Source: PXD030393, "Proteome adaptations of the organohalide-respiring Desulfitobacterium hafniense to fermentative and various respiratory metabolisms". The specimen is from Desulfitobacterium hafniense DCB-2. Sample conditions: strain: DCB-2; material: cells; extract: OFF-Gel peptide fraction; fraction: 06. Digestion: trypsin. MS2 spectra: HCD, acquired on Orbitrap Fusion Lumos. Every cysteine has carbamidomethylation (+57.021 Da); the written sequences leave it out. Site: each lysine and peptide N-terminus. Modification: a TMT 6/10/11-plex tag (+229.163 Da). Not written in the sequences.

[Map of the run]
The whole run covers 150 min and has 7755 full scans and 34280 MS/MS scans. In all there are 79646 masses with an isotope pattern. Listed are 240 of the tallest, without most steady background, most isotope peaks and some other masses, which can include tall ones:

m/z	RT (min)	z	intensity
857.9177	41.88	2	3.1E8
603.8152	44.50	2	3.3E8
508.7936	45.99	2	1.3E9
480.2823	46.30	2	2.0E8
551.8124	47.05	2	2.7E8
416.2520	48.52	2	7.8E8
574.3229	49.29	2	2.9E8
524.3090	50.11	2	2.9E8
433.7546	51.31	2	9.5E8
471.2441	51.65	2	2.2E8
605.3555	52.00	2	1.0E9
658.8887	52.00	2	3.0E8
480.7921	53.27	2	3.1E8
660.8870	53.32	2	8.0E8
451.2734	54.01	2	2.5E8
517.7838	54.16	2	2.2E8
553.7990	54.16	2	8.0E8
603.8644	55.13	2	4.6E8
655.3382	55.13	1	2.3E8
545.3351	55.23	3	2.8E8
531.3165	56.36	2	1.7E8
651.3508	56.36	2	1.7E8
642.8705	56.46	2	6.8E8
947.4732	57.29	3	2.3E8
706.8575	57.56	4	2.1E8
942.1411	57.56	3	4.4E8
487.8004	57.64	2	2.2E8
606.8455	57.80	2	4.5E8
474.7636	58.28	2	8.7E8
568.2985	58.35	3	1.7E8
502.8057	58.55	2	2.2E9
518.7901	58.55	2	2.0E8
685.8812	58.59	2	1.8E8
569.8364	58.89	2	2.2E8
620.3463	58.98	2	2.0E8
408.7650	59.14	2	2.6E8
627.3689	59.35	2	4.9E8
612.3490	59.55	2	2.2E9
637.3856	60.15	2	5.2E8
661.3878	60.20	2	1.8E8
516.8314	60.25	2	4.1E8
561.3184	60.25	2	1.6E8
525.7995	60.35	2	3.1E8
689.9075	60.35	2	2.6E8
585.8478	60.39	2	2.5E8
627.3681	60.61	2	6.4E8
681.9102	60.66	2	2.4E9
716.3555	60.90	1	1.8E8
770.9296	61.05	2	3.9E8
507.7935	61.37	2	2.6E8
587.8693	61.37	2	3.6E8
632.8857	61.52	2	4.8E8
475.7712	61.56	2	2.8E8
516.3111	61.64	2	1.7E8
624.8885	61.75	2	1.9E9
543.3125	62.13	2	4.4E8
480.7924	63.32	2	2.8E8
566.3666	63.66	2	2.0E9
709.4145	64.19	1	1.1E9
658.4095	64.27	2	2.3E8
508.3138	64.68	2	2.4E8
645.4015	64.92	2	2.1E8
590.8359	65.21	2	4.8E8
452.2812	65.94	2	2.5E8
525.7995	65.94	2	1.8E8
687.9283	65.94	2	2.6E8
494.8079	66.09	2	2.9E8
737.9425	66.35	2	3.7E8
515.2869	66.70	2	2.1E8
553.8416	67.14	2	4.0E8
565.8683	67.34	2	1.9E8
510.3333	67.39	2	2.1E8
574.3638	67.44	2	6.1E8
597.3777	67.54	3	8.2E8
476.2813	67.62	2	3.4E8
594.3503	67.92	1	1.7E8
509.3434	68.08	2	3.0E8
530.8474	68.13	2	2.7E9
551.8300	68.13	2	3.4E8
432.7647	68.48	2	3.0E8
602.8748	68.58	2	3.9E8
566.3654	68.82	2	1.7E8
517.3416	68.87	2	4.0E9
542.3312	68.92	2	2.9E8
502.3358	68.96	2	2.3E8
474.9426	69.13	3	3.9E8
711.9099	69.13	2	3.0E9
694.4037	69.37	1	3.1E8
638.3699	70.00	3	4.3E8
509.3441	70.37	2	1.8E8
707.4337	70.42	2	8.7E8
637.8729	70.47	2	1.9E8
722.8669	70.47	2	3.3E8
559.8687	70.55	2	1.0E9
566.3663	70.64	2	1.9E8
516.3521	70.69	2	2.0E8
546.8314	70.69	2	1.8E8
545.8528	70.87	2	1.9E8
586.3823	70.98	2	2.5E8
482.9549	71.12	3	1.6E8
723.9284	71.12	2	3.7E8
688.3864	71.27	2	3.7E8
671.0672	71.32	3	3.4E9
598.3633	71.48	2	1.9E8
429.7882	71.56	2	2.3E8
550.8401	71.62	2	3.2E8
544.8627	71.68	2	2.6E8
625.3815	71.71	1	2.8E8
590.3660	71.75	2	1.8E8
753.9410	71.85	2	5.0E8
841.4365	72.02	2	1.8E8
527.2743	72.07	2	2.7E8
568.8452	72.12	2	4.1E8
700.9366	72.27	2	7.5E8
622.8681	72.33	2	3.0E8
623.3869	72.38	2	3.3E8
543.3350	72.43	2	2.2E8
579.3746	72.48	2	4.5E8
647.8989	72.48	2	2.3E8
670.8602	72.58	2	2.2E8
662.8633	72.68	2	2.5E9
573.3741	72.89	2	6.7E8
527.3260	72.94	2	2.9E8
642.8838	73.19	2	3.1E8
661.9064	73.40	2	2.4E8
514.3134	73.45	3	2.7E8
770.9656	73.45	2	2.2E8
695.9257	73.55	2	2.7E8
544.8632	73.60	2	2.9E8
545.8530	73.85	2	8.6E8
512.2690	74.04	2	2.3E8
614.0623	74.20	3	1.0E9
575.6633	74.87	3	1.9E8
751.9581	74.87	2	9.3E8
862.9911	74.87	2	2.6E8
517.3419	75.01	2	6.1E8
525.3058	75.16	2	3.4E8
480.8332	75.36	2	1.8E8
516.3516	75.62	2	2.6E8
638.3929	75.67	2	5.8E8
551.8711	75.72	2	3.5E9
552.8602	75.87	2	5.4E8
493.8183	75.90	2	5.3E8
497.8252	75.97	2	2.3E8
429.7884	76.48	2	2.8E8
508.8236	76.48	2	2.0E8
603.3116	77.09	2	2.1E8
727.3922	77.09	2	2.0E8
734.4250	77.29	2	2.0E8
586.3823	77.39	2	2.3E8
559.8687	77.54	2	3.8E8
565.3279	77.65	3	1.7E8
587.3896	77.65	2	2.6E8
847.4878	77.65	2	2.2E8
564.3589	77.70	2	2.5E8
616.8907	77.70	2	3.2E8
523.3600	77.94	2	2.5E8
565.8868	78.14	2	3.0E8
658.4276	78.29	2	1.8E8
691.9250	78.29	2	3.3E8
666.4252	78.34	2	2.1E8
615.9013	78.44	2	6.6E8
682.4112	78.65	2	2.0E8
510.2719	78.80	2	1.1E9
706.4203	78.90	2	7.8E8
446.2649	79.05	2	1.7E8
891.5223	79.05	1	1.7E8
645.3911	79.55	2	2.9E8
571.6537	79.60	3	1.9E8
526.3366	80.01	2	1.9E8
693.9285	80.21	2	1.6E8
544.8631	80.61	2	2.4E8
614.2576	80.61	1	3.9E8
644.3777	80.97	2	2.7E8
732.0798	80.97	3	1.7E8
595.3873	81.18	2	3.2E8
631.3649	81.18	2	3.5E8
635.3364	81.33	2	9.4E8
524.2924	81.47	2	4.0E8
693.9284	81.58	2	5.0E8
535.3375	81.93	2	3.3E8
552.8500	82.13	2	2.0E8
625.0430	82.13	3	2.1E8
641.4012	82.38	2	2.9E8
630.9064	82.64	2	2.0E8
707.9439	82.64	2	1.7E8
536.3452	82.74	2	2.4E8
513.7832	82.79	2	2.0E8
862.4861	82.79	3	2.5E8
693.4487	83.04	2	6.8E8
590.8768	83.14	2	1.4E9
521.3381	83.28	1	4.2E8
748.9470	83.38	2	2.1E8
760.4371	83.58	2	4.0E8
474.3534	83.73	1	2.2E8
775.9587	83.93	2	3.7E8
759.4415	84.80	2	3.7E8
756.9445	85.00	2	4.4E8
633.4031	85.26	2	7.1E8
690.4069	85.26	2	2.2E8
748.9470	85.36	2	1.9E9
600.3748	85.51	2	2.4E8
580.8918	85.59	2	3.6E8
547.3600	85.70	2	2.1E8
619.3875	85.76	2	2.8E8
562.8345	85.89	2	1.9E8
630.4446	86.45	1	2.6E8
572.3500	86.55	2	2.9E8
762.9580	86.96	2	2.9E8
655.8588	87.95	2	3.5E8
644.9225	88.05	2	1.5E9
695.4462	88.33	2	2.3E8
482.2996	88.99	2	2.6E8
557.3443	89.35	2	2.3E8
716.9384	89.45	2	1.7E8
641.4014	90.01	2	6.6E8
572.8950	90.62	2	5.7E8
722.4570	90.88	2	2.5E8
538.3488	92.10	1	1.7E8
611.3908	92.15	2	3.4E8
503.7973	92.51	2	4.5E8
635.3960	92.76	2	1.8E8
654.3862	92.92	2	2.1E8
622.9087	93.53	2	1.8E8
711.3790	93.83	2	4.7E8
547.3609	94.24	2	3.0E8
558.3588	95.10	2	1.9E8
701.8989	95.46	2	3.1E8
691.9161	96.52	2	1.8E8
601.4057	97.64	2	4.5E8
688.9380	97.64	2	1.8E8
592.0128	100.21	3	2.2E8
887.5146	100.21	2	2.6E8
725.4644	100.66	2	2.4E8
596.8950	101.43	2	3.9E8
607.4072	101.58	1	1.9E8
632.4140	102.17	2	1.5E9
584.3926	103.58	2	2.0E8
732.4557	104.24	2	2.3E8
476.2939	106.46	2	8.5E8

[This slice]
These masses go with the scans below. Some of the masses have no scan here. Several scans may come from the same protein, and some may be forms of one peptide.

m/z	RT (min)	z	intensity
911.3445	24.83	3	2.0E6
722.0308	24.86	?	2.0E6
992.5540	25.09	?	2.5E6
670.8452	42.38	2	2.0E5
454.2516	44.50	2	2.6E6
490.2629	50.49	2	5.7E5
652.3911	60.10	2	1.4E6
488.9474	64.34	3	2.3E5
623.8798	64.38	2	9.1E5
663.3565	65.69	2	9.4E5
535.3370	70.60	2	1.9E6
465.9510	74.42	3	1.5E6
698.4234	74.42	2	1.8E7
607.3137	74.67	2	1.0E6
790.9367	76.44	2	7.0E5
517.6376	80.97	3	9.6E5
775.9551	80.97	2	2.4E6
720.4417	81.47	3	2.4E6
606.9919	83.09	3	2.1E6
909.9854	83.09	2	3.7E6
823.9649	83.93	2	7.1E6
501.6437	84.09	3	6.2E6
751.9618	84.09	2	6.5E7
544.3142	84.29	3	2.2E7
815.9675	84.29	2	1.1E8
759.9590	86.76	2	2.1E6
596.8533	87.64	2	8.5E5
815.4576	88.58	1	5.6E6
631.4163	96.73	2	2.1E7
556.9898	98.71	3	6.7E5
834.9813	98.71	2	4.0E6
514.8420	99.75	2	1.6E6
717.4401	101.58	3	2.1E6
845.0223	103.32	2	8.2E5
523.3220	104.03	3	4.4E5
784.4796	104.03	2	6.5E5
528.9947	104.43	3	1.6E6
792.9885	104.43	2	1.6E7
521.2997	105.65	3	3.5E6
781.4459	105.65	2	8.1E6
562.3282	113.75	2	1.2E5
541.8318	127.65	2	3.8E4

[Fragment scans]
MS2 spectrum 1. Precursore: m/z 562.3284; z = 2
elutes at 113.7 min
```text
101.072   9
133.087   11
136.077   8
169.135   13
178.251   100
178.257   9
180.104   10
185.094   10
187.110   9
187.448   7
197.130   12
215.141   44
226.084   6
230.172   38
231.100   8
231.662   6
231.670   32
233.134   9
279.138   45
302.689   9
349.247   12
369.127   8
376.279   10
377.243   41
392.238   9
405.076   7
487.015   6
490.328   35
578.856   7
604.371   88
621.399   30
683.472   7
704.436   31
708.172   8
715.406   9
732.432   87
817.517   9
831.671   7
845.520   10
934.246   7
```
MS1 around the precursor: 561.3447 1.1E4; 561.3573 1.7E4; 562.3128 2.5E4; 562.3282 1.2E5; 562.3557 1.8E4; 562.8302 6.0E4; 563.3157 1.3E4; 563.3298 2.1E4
Sequence: FINQIM[Oxidation]L, 98%
Protein: Small ribosomal subunit protein uS7 (rpsG, B8G1W2)
Identified fragments: b3 at 604.371, b4 at 732.432, y2 at 279.138, y2-CH4SO at 215.141, b1 at 377.243, cleaved tag at 230.172, b2 at 490.328, a4 at 704.436, a1 at 349.247, b5 at 845.520, immonium Q at 101.072, a5 at 817.517, b4-NH3 at 715.406

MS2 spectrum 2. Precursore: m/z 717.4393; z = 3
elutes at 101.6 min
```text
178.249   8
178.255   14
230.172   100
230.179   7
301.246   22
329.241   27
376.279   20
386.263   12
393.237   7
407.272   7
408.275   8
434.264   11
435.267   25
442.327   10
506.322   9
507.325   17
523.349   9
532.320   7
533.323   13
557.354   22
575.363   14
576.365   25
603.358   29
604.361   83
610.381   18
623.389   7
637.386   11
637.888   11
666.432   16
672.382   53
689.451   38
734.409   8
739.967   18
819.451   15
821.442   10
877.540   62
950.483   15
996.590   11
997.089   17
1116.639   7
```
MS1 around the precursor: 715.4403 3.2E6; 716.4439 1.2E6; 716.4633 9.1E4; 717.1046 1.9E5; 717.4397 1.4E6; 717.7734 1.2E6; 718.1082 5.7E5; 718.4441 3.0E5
Sequence: VIDDFPKPGISFK, 99%
Protein: Adenine phosphoribosyltransferase (apt, B8FQU0)
Identified fragments: cleaved tag at 230.172, y6 at 877.540, b4 at 672.382, b1 at 329.241, b3 at 557.354, a1 at 301.246, y1 at 376.279, y9++ at 739.967, y3 at 610.381, y8++ at 666.432, b5 at 819.451, b7++ M+1 at 637.888, b7++ at 637.386, b2 at 442.327, y2 at 523.349, y2-NH3 at 506.322

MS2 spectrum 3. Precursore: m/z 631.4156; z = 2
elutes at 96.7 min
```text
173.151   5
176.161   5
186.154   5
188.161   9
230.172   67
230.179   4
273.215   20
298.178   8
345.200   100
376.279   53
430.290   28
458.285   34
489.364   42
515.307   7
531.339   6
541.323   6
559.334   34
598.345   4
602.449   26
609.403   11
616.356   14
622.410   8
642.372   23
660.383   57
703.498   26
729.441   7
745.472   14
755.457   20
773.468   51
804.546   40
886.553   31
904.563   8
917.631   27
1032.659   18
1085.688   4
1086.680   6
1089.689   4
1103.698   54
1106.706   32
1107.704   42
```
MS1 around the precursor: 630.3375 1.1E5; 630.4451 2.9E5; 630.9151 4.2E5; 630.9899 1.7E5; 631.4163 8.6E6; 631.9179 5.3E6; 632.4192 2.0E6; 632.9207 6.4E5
Sequence: DITTLLK, 99%
Protein: Adenine phosphoribosyltransferase (apt, B8FQU0)
Identified fragments: b1 at 345.200, cleaved tag at 230.172, b4 at 660.383, y1 at 376.279, b5 at 773.468, y2 at 489.364, y5 at 804.546, b3 at 559.334, b2 at 458.285, b6 at 886.553, a2 at 430.290, y6 at 917.631, y4 at 703.498, y3 at 602.449, b4-H2O at 642.372, b5-H2O at 755.457, a5 at 745.472, prec-H2O++ at 622.410, b3-H2O at 541.323, a3 at 531.339

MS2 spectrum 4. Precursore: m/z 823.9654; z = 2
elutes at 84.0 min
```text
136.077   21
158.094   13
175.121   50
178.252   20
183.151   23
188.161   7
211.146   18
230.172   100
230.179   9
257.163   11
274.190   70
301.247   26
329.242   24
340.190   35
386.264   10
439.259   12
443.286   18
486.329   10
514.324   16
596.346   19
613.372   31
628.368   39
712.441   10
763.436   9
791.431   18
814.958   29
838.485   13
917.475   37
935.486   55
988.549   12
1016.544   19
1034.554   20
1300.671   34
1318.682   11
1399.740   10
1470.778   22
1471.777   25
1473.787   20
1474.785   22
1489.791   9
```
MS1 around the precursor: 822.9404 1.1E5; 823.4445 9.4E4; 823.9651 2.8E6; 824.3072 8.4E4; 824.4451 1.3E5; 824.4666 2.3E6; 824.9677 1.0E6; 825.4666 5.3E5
Sequence: none found

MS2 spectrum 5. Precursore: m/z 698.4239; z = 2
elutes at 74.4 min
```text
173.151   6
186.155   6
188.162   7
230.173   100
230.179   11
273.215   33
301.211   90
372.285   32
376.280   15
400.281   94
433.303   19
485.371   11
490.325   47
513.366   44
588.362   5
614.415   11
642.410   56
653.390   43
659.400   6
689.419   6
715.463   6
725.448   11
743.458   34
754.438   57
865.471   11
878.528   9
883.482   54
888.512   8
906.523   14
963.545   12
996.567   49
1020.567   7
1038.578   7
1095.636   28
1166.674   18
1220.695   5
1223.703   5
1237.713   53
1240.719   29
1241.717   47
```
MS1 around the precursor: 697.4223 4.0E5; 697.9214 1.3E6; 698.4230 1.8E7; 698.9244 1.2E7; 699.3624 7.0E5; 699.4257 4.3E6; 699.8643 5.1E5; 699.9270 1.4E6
Sequence: AVIETYGGK, 99%
Protein: tryptophan synthase (Dhaf_0861, B8FX38)
Identified fragments: cleaved tag at 230.173, b2 at 400.281, b1 at 301.211, y5 at 754.438, b4 at 642.410, y6 at 883.482, y7 at 996.567, y3 at 490.325, b3 at 513.366, y4 at 653.390, b5 at 743.458, a1 at 273.215, a2 at 372.285, y8 at 1095.636, y2 at 433.303, y1 at 376.280, b6 at 906.523, b7 at 963.545, y6-H2O at 865.471, a4 at 614.415, b5-H2O at 725.448, a3 at 485.371, a6 at 878.528, b6-H2O at 888.512, b8 at 1020.567, a5 at 715.463, prec-H2O++ at 689.419

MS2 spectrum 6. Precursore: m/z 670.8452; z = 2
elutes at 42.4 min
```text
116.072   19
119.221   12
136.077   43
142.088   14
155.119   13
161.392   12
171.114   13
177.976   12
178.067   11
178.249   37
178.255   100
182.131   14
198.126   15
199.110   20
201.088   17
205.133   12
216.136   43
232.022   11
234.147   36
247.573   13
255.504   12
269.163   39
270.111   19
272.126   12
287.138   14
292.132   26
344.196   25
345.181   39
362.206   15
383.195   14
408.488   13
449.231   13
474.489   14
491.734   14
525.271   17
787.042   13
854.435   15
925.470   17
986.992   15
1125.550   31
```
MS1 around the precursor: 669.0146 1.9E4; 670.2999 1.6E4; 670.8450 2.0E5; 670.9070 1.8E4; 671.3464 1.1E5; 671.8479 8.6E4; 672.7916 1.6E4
Sequence: not identified

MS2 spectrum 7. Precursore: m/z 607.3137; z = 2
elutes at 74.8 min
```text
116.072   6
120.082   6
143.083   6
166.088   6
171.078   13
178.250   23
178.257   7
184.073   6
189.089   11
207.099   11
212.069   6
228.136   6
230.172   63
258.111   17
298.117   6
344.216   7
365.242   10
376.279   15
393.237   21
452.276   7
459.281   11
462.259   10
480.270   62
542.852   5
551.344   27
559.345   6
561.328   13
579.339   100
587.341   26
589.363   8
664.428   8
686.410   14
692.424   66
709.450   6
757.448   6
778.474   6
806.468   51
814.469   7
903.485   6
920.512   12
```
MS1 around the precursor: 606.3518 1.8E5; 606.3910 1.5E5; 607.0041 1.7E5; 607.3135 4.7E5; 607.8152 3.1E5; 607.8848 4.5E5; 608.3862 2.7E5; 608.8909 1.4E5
Sequence: TGAQVAGM[Oxidation]SF, 90%
Protein: Adenine phosphoribosyltransferase (apt, B8FQU0)
Identified fragments: cleaved tag at 230.172, b4 at 587.341, b5 at 686.410, b3 at 459.281, b7 at 814.469, a4 at 559.345, b6 at 757.448, y1 at 166.088, immonium F at 120.082

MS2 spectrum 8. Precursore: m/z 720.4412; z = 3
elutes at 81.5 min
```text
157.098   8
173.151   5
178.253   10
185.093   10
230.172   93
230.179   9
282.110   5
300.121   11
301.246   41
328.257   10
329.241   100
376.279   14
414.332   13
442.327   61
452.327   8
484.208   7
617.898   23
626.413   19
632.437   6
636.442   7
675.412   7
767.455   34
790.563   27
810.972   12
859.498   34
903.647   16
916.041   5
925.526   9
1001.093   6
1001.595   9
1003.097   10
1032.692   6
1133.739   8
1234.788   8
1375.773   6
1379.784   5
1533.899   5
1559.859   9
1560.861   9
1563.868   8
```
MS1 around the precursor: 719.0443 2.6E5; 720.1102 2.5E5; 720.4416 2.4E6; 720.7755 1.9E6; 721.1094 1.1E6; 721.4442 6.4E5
Sequence: VIPSPSDTTEIGKK, 99%
Protein: tryptophan synthase (Dhaf_0861, B8FX38)
Identified fragments: b1 at 329.241, cleaved tag at 230.172, b2 at 442.327, a1 at 301.246, y12++ at 859.498, y10++ at 767.455, y3 at 790.563, y7++ at 617.898, b4 at 626.413, y4 at 903.647, y1 at 376.279, a2 at 414.332, y11++ at 810.972, int PSD at 300.121, int PS at 185.093, b7 at 925.526, int PS-CO at 157.098, y6 at 1133.739, y4++ at 452.327, y7 at 1234.788, y8++ at 675.412, int PSPSD at 484.208, y5 at 1032.692, y10 at 1533.899, int PSD-H2O at 282.110, y13++ at 916.041

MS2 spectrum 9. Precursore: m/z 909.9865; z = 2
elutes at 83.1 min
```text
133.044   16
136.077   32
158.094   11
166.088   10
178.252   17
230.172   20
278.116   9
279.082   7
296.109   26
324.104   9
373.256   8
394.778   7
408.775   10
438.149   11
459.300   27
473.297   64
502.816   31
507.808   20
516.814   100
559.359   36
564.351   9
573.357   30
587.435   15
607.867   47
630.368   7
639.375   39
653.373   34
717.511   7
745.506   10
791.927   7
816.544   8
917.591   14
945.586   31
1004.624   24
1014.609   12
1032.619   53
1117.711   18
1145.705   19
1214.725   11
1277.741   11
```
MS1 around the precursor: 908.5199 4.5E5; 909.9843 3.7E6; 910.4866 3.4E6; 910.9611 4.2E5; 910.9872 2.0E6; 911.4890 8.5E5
Sequence: KGTAESICYNAF, 99%
Protein: Small ribosomal subunit protein uS7 (rpsG, B8G1W2)
Identified fragments: b6++ at 516.814, b6 at 1032.619, b8++ at 653.373, immonium Y at 136.077, b5 at 945.586, b7++ at 573.357, int CY-CO at 296.109, a6 at 1004.624, b6-H2O++ at 507.808, cleaved tag at 230.172, b7 at 1145.705, a7 at 1117.711, immonium C(cam) at 133.044, b1 at 587.435, a5 at 917.591, b6-H2O at 1014.609, int CYN at 438.149, y1 at 166.088, b3 at 745.506, int YN at 278.116, b7-H2O++ at 564.351, int CY at 324.104, b4 at 816.544, a3 at 717.511, b10++ at 791.927

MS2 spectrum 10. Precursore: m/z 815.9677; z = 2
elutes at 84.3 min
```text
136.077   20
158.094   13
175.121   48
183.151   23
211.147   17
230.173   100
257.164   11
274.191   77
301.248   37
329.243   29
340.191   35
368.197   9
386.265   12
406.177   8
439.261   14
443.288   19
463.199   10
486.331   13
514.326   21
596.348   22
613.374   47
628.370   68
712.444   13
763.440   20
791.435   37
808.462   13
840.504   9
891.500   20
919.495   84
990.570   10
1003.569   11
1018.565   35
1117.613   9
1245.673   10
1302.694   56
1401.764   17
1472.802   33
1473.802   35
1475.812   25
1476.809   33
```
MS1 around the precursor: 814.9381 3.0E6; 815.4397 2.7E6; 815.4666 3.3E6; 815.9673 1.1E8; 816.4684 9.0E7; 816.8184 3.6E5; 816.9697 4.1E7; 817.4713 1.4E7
Sequence: VGGANYQVPIEVR, 99%
Protein: Small ribosomal subunit protein uS7 (rpsG, B8G1W2)
Identified fragments: cleaved tag at 230.173, b7 at 919.495, y2 at 274.191, b5 at 628.370, y12 at 1302.694, y1 at 175.121, y5 at 613.374, b6 at 791.435, a1 at 301.248, int PIE at 340.191, b8 at 1018.565, b1 at 329.243, int PI-CO at 183.151, y5-NH3 at 596.348, b4 at 514.326, a6 at 763.440, a7 at 891.500, immonium Y at 136.077, b3 at 443.288, int PI at 211.147, int VPIE at 439.261, a4 at 486.331, y1-NH3 at 158.094, y6 at 712.444, b2 at 386.265, y8 at 1003.569, y2-NH3 at 257.164, a8 at 990.570, y11 at 1245.673, y7 at 840.504, y9 at 1117.613, int NYQ at 406.177

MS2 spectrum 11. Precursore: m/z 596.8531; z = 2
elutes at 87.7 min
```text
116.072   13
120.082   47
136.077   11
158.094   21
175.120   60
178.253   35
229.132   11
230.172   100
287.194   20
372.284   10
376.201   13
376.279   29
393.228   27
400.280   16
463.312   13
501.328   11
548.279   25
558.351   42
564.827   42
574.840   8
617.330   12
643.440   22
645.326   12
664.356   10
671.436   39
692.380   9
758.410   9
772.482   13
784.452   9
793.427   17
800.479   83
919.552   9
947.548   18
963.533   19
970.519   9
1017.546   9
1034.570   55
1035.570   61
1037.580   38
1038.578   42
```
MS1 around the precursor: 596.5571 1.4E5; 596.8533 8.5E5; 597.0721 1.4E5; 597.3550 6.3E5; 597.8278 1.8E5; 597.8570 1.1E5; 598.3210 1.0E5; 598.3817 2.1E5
Sequence: GLTGLEFAR, 99%
Protein: UDP-N-acetylenolpyruvoylglucosamine reductase (murB, B8FT55)
Identified fragments: cleaved tag at 230.172, b6 at 800.479, y1 at 175.120, immonium F at 120.082, b4 at 558.351, b5 at 671.436, y3 at 393.228, a5 at 643.440, y1-NH3 at 158.094, b1 at 287.194, b7 at 947.548, y7 at 793.427, b2 at 400.280, a6 at 772.482, y3-NH3 at 376.201, y2-NH3 at 229.132, b3 at 501.328, a2 at 372.284, y6 at 692.380, a7 at 919.552

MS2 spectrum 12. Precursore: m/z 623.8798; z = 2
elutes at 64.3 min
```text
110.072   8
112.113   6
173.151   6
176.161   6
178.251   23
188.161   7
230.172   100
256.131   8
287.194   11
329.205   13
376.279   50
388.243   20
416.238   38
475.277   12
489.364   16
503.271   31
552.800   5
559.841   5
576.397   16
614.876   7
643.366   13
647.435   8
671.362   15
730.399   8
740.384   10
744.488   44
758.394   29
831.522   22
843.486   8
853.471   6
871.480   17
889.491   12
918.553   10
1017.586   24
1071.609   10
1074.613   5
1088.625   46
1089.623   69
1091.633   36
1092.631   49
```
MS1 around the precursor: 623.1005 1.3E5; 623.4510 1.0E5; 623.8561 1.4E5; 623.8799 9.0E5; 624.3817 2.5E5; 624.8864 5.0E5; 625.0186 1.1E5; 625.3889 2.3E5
Sequence: GESPASLK, 99%
Protein: Uncharacterized protein (Dhaf_2879, B8FXI3)
Identified fragments: cleaved tag at 230.172, y1 at 376.279, y5 at 744.488, b2 at 416.238, b3 at 503.271, b6 at 758.394, y6 at 831.522, a2 at 388.243, b7 at 871.480, y2 at 489.364, y3 at 576.397, b5 at 671.362, a5 at 643.366, a3 at 475.277, b1 at 287.194, b6-H2O at 740.384, a7 at 843.486, a6 at 730.399, int SPA at 256.131, y4 at 647.435, prec-H2O++ at 614.876, b7-H2O at 853.471

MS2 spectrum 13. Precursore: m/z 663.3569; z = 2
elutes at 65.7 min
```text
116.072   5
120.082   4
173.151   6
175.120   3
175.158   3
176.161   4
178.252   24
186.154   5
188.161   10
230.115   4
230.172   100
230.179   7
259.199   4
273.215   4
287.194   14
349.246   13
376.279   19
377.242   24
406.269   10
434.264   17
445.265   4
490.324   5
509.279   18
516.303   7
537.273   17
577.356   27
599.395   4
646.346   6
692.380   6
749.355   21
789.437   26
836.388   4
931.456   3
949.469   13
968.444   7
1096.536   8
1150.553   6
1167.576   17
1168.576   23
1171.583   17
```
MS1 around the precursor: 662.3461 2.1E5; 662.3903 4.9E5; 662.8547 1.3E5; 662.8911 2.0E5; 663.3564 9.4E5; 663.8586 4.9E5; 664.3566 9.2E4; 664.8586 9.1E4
Sequence: FCPDSNK, 99%
Protein: Serine/threonine protein kinase (Dhaf_2036, B8FRF8)
Identified fragments: cleaved tag at 230.172, y3 at 577.356, y5 at 789.437, b1 at 377.242, b4 at 749.355, y1 at 376.279, a2 at 509.279, b2 at 537.273, y6 at 949.469, a1 at 349.246, y4 at 692.380, y2 at 490.324, immonium F at 120.082, b5 at 836.388, y6-H2O at 931.456

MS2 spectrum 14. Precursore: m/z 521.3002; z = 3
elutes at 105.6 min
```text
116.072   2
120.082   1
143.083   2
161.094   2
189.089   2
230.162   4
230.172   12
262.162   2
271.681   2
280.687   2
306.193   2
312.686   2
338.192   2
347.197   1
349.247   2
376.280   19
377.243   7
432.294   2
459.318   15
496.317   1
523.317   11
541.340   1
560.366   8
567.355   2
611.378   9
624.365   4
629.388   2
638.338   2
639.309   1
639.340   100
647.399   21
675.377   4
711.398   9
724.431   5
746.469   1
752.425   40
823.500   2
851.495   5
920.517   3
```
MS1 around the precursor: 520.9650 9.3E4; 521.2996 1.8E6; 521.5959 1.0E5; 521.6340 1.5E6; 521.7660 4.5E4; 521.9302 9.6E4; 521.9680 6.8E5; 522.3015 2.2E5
Sequence: FFDLVSTM[Oxidation]K, 99%
Protein: Aminotransferase (Dhaf_2403, B8FTJ7)
Identified fragments: b3 at 639.340, b4 at 752.425, y4-CH4SO at 647.399, y1 at 376.280, y2-CH4SO at 459.318, cleaved tag at 230.172, y2 at 523.317, y4 at 711.398, y3-CH4SO at 560.366, b1 at 377.243, a4 at 724.431, b5 at 851.495, y2-CH4SO++ at 230.162, y3 at 624.365, b6-H2O at 920.517, a1 at 349.247, int ST-CO at 161.094, y3++ at 312.686, y2++ at 262.162, y3-CH4SO++ at 280.687, a5 at 823.500, int ST at 189.089, a2 at 496.317, y4-H2O++ at 347.197, immonium F at 120.082, y5-CH4SO at 746.469

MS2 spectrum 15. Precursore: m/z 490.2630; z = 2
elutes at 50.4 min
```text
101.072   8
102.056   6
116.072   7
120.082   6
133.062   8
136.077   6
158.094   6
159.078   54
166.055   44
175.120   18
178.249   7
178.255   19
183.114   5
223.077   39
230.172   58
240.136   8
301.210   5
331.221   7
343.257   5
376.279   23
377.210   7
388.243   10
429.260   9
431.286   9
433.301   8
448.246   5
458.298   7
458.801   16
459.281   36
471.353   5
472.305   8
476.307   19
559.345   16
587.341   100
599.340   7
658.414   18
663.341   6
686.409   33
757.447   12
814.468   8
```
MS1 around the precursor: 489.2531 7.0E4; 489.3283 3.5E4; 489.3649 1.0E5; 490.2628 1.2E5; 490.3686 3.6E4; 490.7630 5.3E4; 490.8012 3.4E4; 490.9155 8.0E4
Against scan 7, this peptide measures about 234.10 Da lighter. The peaks in common include that scan's b3, b4, b5, b6 and b7.
Sequence: TGAQVAGM[Oxidation], 99%
Protein: Adenine phosphoribosyltransferase (apt, B8FQU0)
Identified fragments: b4 at 587.341, cleaved tag at 230.172, y2-CH4SO at 159.078, y1 at 166.055, y2 at 223.077, b3 at 459.281, b5 at 686.409, a5 at 658.414, a4 at 559.345, b6 at 757.447, b2 at 388.243, a3 at 431.286, b7 at 814.468, immonium Q at 101.072, b1 at 331.221, y1-CH4SO at 102.056

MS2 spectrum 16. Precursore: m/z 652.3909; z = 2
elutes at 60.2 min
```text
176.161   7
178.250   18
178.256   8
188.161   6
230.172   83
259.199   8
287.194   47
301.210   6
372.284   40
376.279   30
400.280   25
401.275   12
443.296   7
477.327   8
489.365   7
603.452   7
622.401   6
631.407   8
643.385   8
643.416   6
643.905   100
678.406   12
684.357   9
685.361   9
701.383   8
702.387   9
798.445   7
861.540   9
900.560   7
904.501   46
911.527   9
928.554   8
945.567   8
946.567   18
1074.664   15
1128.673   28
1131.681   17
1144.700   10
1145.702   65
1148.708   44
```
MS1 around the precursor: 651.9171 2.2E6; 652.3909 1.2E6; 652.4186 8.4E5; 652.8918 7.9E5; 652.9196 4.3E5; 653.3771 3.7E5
Sequence: GIPESNTK, 98%
Protein: L-aspartate oxidase (Dhaf_0157, B8FZE2)
Identified fragments: cleaved tag at 230.172, b1 at 287.194, y6 at 904.501, a2 at 372.284, y1 at 376.279, b2 at 400.280, y4 at 678.406, a1 at 259.199, prec-H2O++ at 643.385, y2 at 477.327

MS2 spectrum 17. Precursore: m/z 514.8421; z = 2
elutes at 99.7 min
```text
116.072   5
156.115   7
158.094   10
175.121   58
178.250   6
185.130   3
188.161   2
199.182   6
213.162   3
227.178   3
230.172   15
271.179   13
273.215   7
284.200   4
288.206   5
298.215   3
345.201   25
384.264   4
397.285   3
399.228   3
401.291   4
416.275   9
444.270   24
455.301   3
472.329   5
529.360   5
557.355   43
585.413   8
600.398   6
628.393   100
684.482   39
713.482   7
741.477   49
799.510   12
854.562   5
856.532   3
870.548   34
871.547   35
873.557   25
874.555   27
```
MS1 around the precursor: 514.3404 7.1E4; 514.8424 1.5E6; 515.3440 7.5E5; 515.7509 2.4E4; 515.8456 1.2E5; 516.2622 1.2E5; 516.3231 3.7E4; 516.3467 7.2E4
Sequence: DVLALIR, 99%
Protein: UDP-N-acetylenolpyruvoylglucosamine reductase (murB, B8FT55)
Identified fragments: b4 at 628.393, y1 at 175.121, b5 at 741.477, b3 at 557.355, y6 at 684.482, b1 at 345.201, b2 at 444.270, cleaved tag at 230.172, y2-NH3 at 271.179, y1-NH3 at 158.094, a2 at 416.275, y5 at 585.413, a5 at 713.482, int LI-CO at 199.182, a4 at 600.398, y4 at 472.329, a3 at 529.360, b6 at 854.562, y2 at 288.206, int VLA at 284.200, y3-NH3 at 384.264, y3 at 401.291, int LI at 227.178, int LAL at 298.215, int VL at 213.162, y4-NH3 at 455.301, int LA at 185.130, int VLAL at 397.285

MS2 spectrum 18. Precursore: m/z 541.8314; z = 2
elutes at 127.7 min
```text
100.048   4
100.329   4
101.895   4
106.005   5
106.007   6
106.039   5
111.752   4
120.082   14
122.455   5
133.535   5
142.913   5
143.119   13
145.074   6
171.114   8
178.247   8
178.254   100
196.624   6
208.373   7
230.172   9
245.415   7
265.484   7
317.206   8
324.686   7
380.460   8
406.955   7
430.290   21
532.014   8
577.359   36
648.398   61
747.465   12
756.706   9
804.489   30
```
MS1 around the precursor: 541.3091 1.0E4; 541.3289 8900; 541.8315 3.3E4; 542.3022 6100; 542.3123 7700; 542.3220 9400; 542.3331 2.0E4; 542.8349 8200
Sequence: SIFAVGIF, 98%
Protein: P-type Ca(2+) transporter (Dhaf_2380, B8FTH5)
Identified fragments: b4 at 648.398, b3 at 577.359, b6 at 804.489, b2 at 430.290, immonium F at 120.082, int AV-CO at 143.119, b5 at 747.465, cleaved tag at 230.172, b1 at 317.206, int AV at 171.114

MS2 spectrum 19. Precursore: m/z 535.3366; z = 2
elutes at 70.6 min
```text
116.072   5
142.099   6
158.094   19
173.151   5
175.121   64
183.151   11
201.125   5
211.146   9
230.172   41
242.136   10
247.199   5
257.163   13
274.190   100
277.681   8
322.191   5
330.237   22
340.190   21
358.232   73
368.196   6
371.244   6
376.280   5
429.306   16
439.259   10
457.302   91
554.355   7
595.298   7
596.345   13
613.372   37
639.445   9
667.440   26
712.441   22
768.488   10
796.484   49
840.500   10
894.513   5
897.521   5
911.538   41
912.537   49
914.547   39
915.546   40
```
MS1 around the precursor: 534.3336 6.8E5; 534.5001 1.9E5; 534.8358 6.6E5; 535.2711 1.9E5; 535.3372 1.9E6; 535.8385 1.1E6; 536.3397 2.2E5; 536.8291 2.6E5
Compared with scan 10, the neutral mass is about 561.26 Da lighter. Recurring here: that scan's y1, y2, y5 and y6. Moved by the same mass: scan 10's b7 to 358.232 (b1 here), b8 to 457.302 (b2 here).
Sequence: QVPIEVR, 99%
Protein: Small ribosomal subunit protein uS7 (rpsG, B8G1W2)
Identified fragments: y2 at 274.190, b2 at 457.302, b1 at 358.232, y1 at 175.121, b5 at 796.484, cleaved tag at 230.172, y5 at 613.372, b4 at 667.440, a1 at 330.237, y6 at 712.441, int PIE at 340.190, y1-NH3 at 158.094, a2 at 429.306, y5-NH3 at 596.345, y2-NH3 at 257.163, int PI-CO at 183.151, a5 at 768.488, int VPIE at 439.259, a4 at 639.445, int PI at 211.146, b3 at 554.355

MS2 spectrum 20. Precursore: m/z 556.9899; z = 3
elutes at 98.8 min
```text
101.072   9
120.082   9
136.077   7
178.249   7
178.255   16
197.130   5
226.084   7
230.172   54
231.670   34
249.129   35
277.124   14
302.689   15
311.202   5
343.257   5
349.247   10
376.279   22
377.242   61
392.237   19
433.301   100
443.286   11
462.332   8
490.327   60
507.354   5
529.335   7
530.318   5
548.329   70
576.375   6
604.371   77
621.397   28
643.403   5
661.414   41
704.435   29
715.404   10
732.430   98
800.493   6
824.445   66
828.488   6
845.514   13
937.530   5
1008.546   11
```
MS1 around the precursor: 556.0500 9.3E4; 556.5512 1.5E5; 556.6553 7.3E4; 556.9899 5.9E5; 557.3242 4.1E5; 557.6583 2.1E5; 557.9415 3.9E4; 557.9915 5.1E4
Relative to scan 1, this peptide measures about 545.31 Da heavier. Shared peaks include scan 1's b1, b2, b3, b4 and b5. Shifted by that mass: scan 1's y2 to 824.445 (y5 here).
Sequence: FINQIM[Dioxidation]LDGK, 90%
Protein: Small ribosomal subunit protein uS7 (rpsG, B8G1W2)
Identified fragments: y2 at 433.301, b4 at 732.430, b3 at 604.371, y3 at 548.329, y5 at 824.445, b1 at 377.242, b2 at 490.327, cleaved tag at 230.172, y4 at 661.414, int IM[Dioxidation]-CO at 249.129, a4 at 704.435, y1 at 376.279, int IM[Dioxidation] at 277.124, b5 at 845.514, b6 at 1008.546, b4-NH3 at 715.404, a1 at 349.247, immonium F at 120.082, immonium Q at 101.072, a2 at 462.332, b5-NH3 at 828.488, a3 at 576.375, y3-H2O at 530.318, y6 at 937.530, y4-H2O at 643.403

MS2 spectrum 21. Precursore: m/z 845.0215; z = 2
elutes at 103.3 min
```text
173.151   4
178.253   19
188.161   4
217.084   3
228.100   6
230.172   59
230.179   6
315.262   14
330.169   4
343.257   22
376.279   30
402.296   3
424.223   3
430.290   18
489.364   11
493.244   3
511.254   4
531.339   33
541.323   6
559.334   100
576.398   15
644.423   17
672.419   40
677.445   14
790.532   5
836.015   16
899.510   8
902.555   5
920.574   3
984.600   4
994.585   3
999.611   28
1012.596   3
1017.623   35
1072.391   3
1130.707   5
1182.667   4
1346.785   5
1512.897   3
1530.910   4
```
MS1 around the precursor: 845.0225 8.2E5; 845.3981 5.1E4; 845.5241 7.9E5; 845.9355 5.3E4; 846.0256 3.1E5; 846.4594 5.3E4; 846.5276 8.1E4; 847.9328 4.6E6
Sequence: LSEIP[Oxidation]NITSIK, 60%
Protein: 4-hydroxy-tetrahydrodipicolinate synthase (dapA, B8FQY8), if the peptide is right
Identified fragments: b3 at 559.334, cleaved tag at 230.172, b4 at 672.419, y7 at 1017.623, a3 at 531.339, y1 at 376.279, y7-H2O at 999.611, b1 at 343.257, b2 at 430.290, a4 at 644.423, prec-H2O++ at 836.015, y3 at 576.398, a1 at 315.262, y4 at 677.445, y2 at 489.364, b6 at 899.510, b3-H2O at 541.323, int P[Oxidation]N at 228.100, y8 at 1130.707, y10 at 1346.785, y5 at 790.532, b9-H2O at 1182.667, int SEI at 330.169, a7 at 984.600, int SE at 217.084, a2 at 402.296, b7 at 1012.596, b7-H2O at 994.585

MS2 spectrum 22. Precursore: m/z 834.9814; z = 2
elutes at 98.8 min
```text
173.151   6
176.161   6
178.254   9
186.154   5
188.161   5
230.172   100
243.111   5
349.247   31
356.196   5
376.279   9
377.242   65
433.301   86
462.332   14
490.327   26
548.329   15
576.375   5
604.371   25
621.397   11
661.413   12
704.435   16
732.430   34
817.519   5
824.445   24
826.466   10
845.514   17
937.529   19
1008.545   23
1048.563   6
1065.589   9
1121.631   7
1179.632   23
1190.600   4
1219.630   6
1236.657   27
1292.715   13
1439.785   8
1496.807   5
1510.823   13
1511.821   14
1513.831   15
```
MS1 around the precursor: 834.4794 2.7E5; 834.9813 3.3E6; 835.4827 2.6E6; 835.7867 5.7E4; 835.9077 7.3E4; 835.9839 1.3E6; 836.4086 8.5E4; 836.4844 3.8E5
Same neutral mass as scan 20, at another charge and at about the same time. Shared peaks include that scan's b5, b6, y1, y2, y3, y4, y5 and y6.
Sequence: FINQIM[Dioxidation]LDGK, 90%
Protein: Small ribosomal subunit protein uS7 (rpsG, B8G1W2)
Identified fragments: cleaved tag at 230.172, y2 at 433.301, b1 at 377.242, b4 at 732.430, a1 at 349.247, b8 at 1236.657, b2 at 490.327, b3 at 604.371, y5 at 824.445, y8 at 1179.632, b6 at 1008.545, y6 at 937.529, b5 at 845.514, a4 at 704.435, y3 at 548.329, a2 at 462.332, y9 at 1292.715, y4 at 661.413, prec-NH3++ at 826.466, y1 at 376.279, y7 at 1065.589, b7 at 1121.631, y7-NH3 at 1048.563, b8-NH3 at 1219.630, int INQ at 356.196, a5 at 817.519, int NQ at 243.111, a3 at 576.375

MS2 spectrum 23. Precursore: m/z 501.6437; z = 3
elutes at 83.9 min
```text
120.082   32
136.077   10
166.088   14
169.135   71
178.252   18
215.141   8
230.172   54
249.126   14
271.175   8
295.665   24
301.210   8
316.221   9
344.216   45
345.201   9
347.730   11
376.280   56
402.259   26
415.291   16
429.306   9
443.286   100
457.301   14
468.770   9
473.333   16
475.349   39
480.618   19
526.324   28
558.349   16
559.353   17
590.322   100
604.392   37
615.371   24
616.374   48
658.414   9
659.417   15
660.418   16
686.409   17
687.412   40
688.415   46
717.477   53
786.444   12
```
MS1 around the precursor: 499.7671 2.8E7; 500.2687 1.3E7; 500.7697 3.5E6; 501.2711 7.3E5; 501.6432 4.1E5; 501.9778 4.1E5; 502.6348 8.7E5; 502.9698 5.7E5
Sequence: NVM[Oxidation]PVLEVK, 99%
Protein: Small ribosomal subunit protein uS7 (rpsG, B8G1W2)
Identified fragments: b2 at 443.286, b3 at 590.322, y1 at 376.280, cleaved tag at 230.172, y4 at 717.477, b1 at 344.216, y2 at 475.349, y3 at 604.392, b3-CH4SO at 526.324, a2 at 415.291, y6++ at 457.301, b5 at 786.444, a1 at 316.221

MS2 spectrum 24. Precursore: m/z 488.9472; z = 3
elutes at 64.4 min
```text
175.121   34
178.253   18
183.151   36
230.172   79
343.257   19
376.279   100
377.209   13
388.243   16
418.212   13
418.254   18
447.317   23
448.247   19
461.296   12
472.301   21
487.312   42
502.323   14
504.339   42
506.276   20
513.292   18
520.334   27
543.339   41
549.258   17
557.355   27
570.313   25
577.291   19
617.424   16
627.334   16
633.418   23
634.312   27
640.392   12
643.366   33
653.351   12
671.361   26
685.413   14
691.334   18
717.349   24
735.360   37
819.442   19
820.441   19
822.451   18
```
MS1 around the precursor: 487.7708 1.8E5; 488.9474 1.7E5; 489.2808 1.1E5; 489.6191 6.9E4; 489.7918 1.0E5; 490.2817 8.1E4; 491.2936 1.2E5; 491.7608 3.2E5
Sequence: no confident match

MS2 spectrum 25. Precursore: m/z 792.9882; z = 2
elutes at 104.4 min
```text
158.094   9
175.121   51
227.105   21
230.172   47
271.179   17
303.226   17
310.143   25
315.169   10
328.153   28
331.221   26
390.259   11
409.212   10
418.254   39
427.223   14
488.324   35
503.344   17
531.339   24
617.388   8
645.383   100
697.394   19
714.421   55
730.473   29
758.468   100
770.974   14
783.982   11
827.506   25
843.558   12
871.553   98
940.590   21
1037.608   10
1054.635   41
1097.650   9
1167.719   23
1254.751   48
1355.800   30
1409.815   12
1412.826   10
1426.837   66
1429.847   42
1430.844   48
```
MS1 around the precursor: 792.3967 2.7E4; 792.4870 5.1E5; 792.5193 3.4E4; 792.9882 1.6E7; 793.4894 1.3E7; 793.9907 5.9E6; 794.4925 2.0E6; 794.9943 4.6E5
Sequence: TSINLLPETVLR, 99%
Protein: 4-hydroxy-tetrahydrodipicolinate synthase (dapA, B8FQY8)
Identified fragments: b4 at 645.383, b5 at 758.468, b6 at 871.553, y6 at 714.421, y1 at 175.121, y11 at 1254.751, cleaved tag at 230.172, y9 at 1054.635, b2 at 418.254, y4 at 488.324, a5 at 730.473, int PET at 328.153, b1 at 331.221, y7 at 827.506, int PET-H2O at 310.143, b3 at 531.339, y10 at 1167.719, y8 at 940.590, int PE at 227.105, y6-NH3 at 697.394, a3 at 503.344, y2-NH3 at 271.179, a1 at 303.226, int PETV at 427.223, a6 at 843.558, prec-H2O++ at 783.982, a2 at 390.259, y9-NH3 at 1037.608, int SIN at 315.169, b8 at 1097.650, y1-NH3 at 158.094, a4 at 617.388

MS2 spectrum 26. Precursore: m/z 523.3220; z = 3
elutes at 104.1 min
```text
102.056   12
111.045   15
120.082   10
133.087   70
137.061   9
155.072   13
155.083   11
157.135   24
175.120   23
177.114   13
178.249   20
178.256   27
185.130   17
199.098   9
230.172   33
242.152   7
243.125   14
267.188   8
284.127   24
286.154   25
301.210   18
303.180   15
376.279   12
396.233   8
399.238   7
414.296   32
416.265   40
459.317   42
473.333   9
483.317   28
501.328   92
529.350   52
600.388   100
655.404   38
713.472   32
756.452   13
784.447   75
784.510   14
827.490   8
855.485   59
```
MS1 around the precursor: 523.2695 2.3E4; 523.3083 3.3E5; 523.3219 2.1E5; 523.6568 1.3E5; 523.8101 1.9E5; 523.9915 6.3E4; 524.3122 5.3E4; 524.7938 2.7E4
Sequence: ALSPGEALAIIQR, 99%
Protein: Metal dependent phosphohydrolase (Dhaf_4392, B8FVJ5)
Identified fragments: y5 at 600.388, b3 at 501.328, b6 at 784.447, b7 at 855.485, y4 at 529.350, y3 at 416.265, b5 at 655.404, cleaved tag at 230.172, b2 at 414.296, y6 at 713.472, b3-H2O at 483.317, y2-NH3 at 286.154, int PGE at 284.127, int AL-CO at 157.135, y1 at 175.120, b1 at 301.210, int AL at 185.130, y2 at 303.180, y7 at 784.510, a6 at 756.452, immonium E at 102.056, int PG at 155.083, a3 at 473.333, a7 at 827.490, y3-NH3 at 399.238, int IQ at 242.152

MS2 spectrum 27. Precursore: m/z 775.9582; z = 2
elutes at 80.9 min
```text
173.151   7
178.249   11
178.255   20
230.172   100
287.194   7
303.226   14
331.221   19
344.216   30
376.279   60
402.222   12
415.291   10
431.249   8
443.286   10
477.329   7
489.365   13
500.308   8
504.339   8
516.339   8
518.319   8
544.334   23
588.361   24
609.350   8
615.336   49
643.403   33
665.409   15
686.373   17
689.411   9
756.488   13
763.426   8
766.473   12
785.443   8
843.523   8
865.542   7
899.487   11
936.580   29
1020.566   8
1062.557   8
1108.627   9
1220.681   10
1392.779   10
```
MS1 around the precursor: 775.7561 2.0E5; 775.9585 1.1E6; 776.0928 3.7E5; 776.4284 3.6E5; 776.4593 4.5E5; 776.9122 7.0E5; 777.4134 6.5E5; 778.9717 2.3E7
Sequence: NVGDAVNYIK, 99%
Protein: Acyl carrier protein (acpP, B8FRS2)
Identified fragments: cleaved tag at 230.172, y1 at 376.279, b4 at 615.336, b1 at 344.216, y6 at 936.580, b5 at 686.373, y2 at 489.365, y4 at 766.473, b7 at 899.487, a2 at 415.291, b2 at 443.286, y8 at 1108.627, b3 at 500.308, b8 at 1062.557, b6 at 785.443, y5 at 865.542

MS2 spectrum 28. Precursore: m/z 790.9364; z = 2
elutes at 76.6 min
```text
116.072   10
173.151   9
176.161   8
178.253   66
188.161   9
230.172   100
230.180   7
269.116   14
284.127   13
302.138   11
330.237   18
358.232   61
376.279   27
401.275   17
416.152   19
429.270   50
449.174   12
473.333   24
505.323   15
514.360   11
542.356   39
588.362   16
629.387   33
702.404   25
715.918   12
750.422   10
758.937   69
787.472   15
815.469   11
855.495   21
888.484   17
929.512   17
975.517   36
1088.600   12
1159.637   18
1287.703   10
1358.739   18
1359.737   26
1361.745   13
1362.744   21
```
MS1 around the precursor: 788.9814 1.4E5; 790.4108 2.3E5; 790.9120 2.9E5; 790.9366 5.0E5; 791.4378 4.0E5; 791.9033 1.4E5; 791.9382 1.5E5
Sequence: QALSWNM[Oxidation]EK, 99%
Protein: Aminotransferase (Dhaf_2403, B8FTJ7)
Identified fragments: cleaved tag at 230.172, prec-CH4SO++ at 758.937, b1 at 358.232, b2 at 429.270, b3 at 542.356, y6-CH4SO at 975.517, b4 at 629.387, y1 at 376.279, y4-CH4SO at 702.404, a1 at 330.237, y8-CH4SO at 1159.637, b6 at 929.512, y5-CH4SO at 888.484, a2 at 401.275, y3-CH4SO at 588.362, y2 at 505.323, a5 at 787.472, y7-CH4SO at 1088.600, a3 at 514.360, b5 at 815.469

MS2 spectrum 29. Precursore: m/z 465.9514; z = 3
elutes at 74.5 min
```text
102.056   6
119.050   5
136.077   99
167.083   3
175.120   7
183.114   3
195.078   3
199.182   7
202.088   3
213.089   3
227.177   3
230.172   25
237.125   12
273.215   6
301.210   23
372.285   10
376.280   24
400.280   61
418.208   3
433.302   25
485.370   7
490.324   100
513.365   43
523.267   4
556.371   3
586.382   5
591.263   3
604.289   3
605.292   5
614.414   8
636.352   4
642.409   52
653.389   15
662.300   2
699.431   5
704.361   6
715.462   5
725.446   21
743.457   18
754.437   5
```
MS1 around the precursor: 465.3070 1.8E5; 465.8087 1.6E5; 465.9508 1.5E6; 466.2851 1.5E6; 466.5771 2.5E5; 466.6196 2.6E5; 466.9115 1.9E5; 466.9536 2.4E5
The same neutral mass as scan 5, in a different charge state and at about the same time. The peaks in common include scan 5's b3, b4, b5, y1, y2, y3, y4 and y5.
Sequence: AVIETYGGK, 99%
Protein: tryptophan synthase (Dhaf_0861, B8FX38)
Identified fragments: y3 at 490.324, immonium Y at 136.077, b2 at 400.280, b4 at 642.409, b3 at 513.365, y2 at 433.302, cleaved tag at 230.172, y1 at 376.280, b1 at 301.210, b5-H2O at 725.446, b5 at 743.457, y4 at 653.389, a2 at 372.285, a4 at 614.414, a3 at 485.370, immonium E at 102.056, a1 at 273.215, a5 at 715.462, y5 at 754.437

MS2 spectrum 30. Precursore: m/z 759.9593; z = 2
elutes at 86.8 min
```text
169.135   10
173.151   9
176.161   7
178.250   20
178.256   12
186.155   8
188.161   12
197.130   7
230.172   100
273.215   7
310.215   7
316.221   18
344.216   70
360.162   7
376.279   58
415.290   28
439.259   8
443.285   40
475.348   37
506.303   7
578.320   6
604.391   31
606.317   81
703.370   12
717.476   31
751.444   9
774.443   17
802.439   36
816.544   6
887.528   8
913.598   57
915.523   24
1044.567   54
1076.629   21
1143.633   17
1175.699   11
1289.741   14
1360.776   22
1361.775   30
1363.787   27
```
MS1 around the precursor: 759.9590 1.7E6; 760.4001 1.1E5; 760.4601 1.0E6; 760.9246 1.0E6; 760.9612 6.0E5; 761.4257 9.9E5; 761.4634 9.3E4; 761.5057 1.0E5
Relative to scan 23, the neutral mass is about 15.99 Da heavier. Recurring here: that scan's b1, b2, y1, y2, y3 and y4. Shifted by that mass: that scan's b3 to 606.317, b5 to 802.439.
Sequence: NVM[Dioxidation]PVLEVK, 90%
Protein: Small ribosomal subunit protein uS7 (rpsG, B8G1W2)
Identified fragments: cleaved tag at 230.172, b3 at 606.317, b1 at 344.216, y1 at 376.279, y6 at 913.598, b7 at 1044.567, b2 at 443.285, y2 at 475.348, b5 at 802.439, y3 at 604.391, y4 at 717.476, a2 at 415.290, b6 at 915.523, y7 at 1076.629, a1 at 316.221, a5 at 774.443, b8 at 1143.633, b4 at 703.370, y8 at 1175.699, int PV-CO at 169.135, prec-NH3++ at 751.444, int PVLE at 439.259, a6 at 887.528, int VM[Dioxidation]P at 360.162, int PV at 197.130, int PVL at 310.215, a3 at 578.320, y5 at 816.544

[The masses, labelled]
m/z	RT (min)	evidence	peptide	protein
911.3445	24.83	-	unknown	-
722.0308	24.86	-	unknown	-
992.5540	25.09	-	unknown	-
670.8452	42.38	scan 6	unknown	-
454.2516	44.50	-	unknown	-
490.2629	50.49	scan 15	TGAQVAGM[Oxidation]	apt
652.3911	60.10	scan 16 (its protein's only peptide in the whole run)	GIPESNTK	L-aspartate oxidase (B8FZE2) (rests on one peptide)
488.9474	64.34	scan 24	unknown	-
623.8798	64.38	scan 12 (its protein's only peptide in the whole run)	GESPASLK	Uncharacterized protein (B8FXI3) (rests on one peptide)
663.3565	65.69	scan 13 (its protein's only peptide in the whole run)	FCPDSNK	Serine/threonine protein kinase (B8FRF8) (rests on one peptide)
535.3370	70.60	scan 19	QVPIEVR	rpsG
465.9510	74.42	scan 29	AVIETYGGK	tryptophan synthase (B8FX38)
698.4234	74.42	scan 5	AVIETYGGK	tryptophan synthase (B8FX38)
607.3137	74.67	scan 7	TGAQVAGM[Oxidation]SF	apt
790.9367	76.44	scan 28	QALSWNM[Oxidation]EK	Aminotransferase (B8FTJ7)
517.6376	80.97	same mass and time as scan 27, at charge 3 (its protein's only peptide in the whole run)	NVGDAVNYIK	acpP (rests on one peptide)
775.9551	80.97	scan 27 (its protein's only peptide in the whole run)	NVGDAVNYIK	acpP (rests on one peptide)
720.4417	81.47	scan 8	VIPSPSDTTEIGKK	tryptophan synthase (B8FX38)
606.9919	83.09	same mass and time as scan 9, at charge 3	KGTAESICYNAF	rpsG
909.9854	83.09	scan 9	KGTAESICYNAF	rpsG
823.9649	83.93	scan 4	unknown	-
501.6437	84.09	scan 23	NVM[Oxidation]PVLEVK	rpsG
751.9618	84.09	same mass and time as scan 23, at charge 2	NVM[Oxidation]PVLEVK	rpsG
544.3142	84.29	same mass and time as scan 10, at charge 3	VGGANYQVPIEVR	rpsG
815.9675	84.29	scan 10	VGGANYQVPIEVR	rpsG
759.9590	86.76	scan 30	NVM[Dioxidation]PVLEVK	rpsG
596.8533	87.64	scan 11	GLTGLEFAR	murB
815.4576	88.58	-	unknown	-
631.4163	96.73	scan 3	DITTLLK	apt
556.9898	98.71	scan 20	FINQIM[Dioxidation]LDGK	rpsG
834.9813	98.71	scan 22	FINQIM[Dioxidation]LDGK	rpsG
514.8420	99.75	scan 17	DVLALIR	murB
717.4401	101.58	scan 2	VIDDFPKPGISFK	apt
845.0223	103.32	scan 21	LSEIP[Oxidation]NITSIK (uncertain)	dapA, if the peptide is right
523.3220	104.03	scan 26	ALSPGEALAIIQR	Metal dependent phosphohydrolase (B8FVJ5)
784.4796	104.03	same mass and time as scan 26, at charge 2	ALSPGEALAIIQR	Metal dependent phosphohydrolase (B8FVJ5)
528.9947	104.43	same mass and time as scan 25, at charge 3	TSINLLPETVLR	dapA
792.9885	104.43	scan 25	TSINLLPETVLR	dapA
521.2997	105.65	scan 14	FFDLVSTM[Oxidation]K	Aminotransferase (B8FTJ7)
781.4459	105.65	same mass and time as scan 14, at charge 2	FFDLVSTM[Oxidation]K	Aminotransferase (B8FTJ7)
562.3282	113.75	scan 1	FINQIM[Oxidation]L	rpsG
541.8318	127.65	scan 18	SIFAVGIF	P-type Ca(2+) transporter (B8FTH5)

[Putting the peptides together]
- Scans 1, 9, 10, 19, 20, 22, 23 and 30: 6 peptides of Small ribosomal subunit protein uS7 (rpsG, B8G1W2). These scans cover residues 26-47, 68-76 and 80-92 of its 156 residues.
- Scans 2, 3, 7 and 15: 4 peptides of Adenine phosphoribosyltransferase (apt, B8FQU0). These scans cover residues 9-28 and 137-146 of its 170 residues.
- Scans 5, 8 and 29: 2 peptides of tryptophan synthase (Dhaf_0861, B8FX38). These scans cover residues 175-197 of its 455 residues.
- Scans 11 and 17: 2 peptides of UDP-N-acetylenolpyruvoylglucosamine reductase (murB, B8FT55). These scans cover residues 109-117 and 263-269 of its 293 residues.
- Scans 14 and 28: 2 peptides of Aminotransferase (Dhaf_2403, B8FTJ7). These scans cover residues 20-28 and 72-80 of its 387 residues.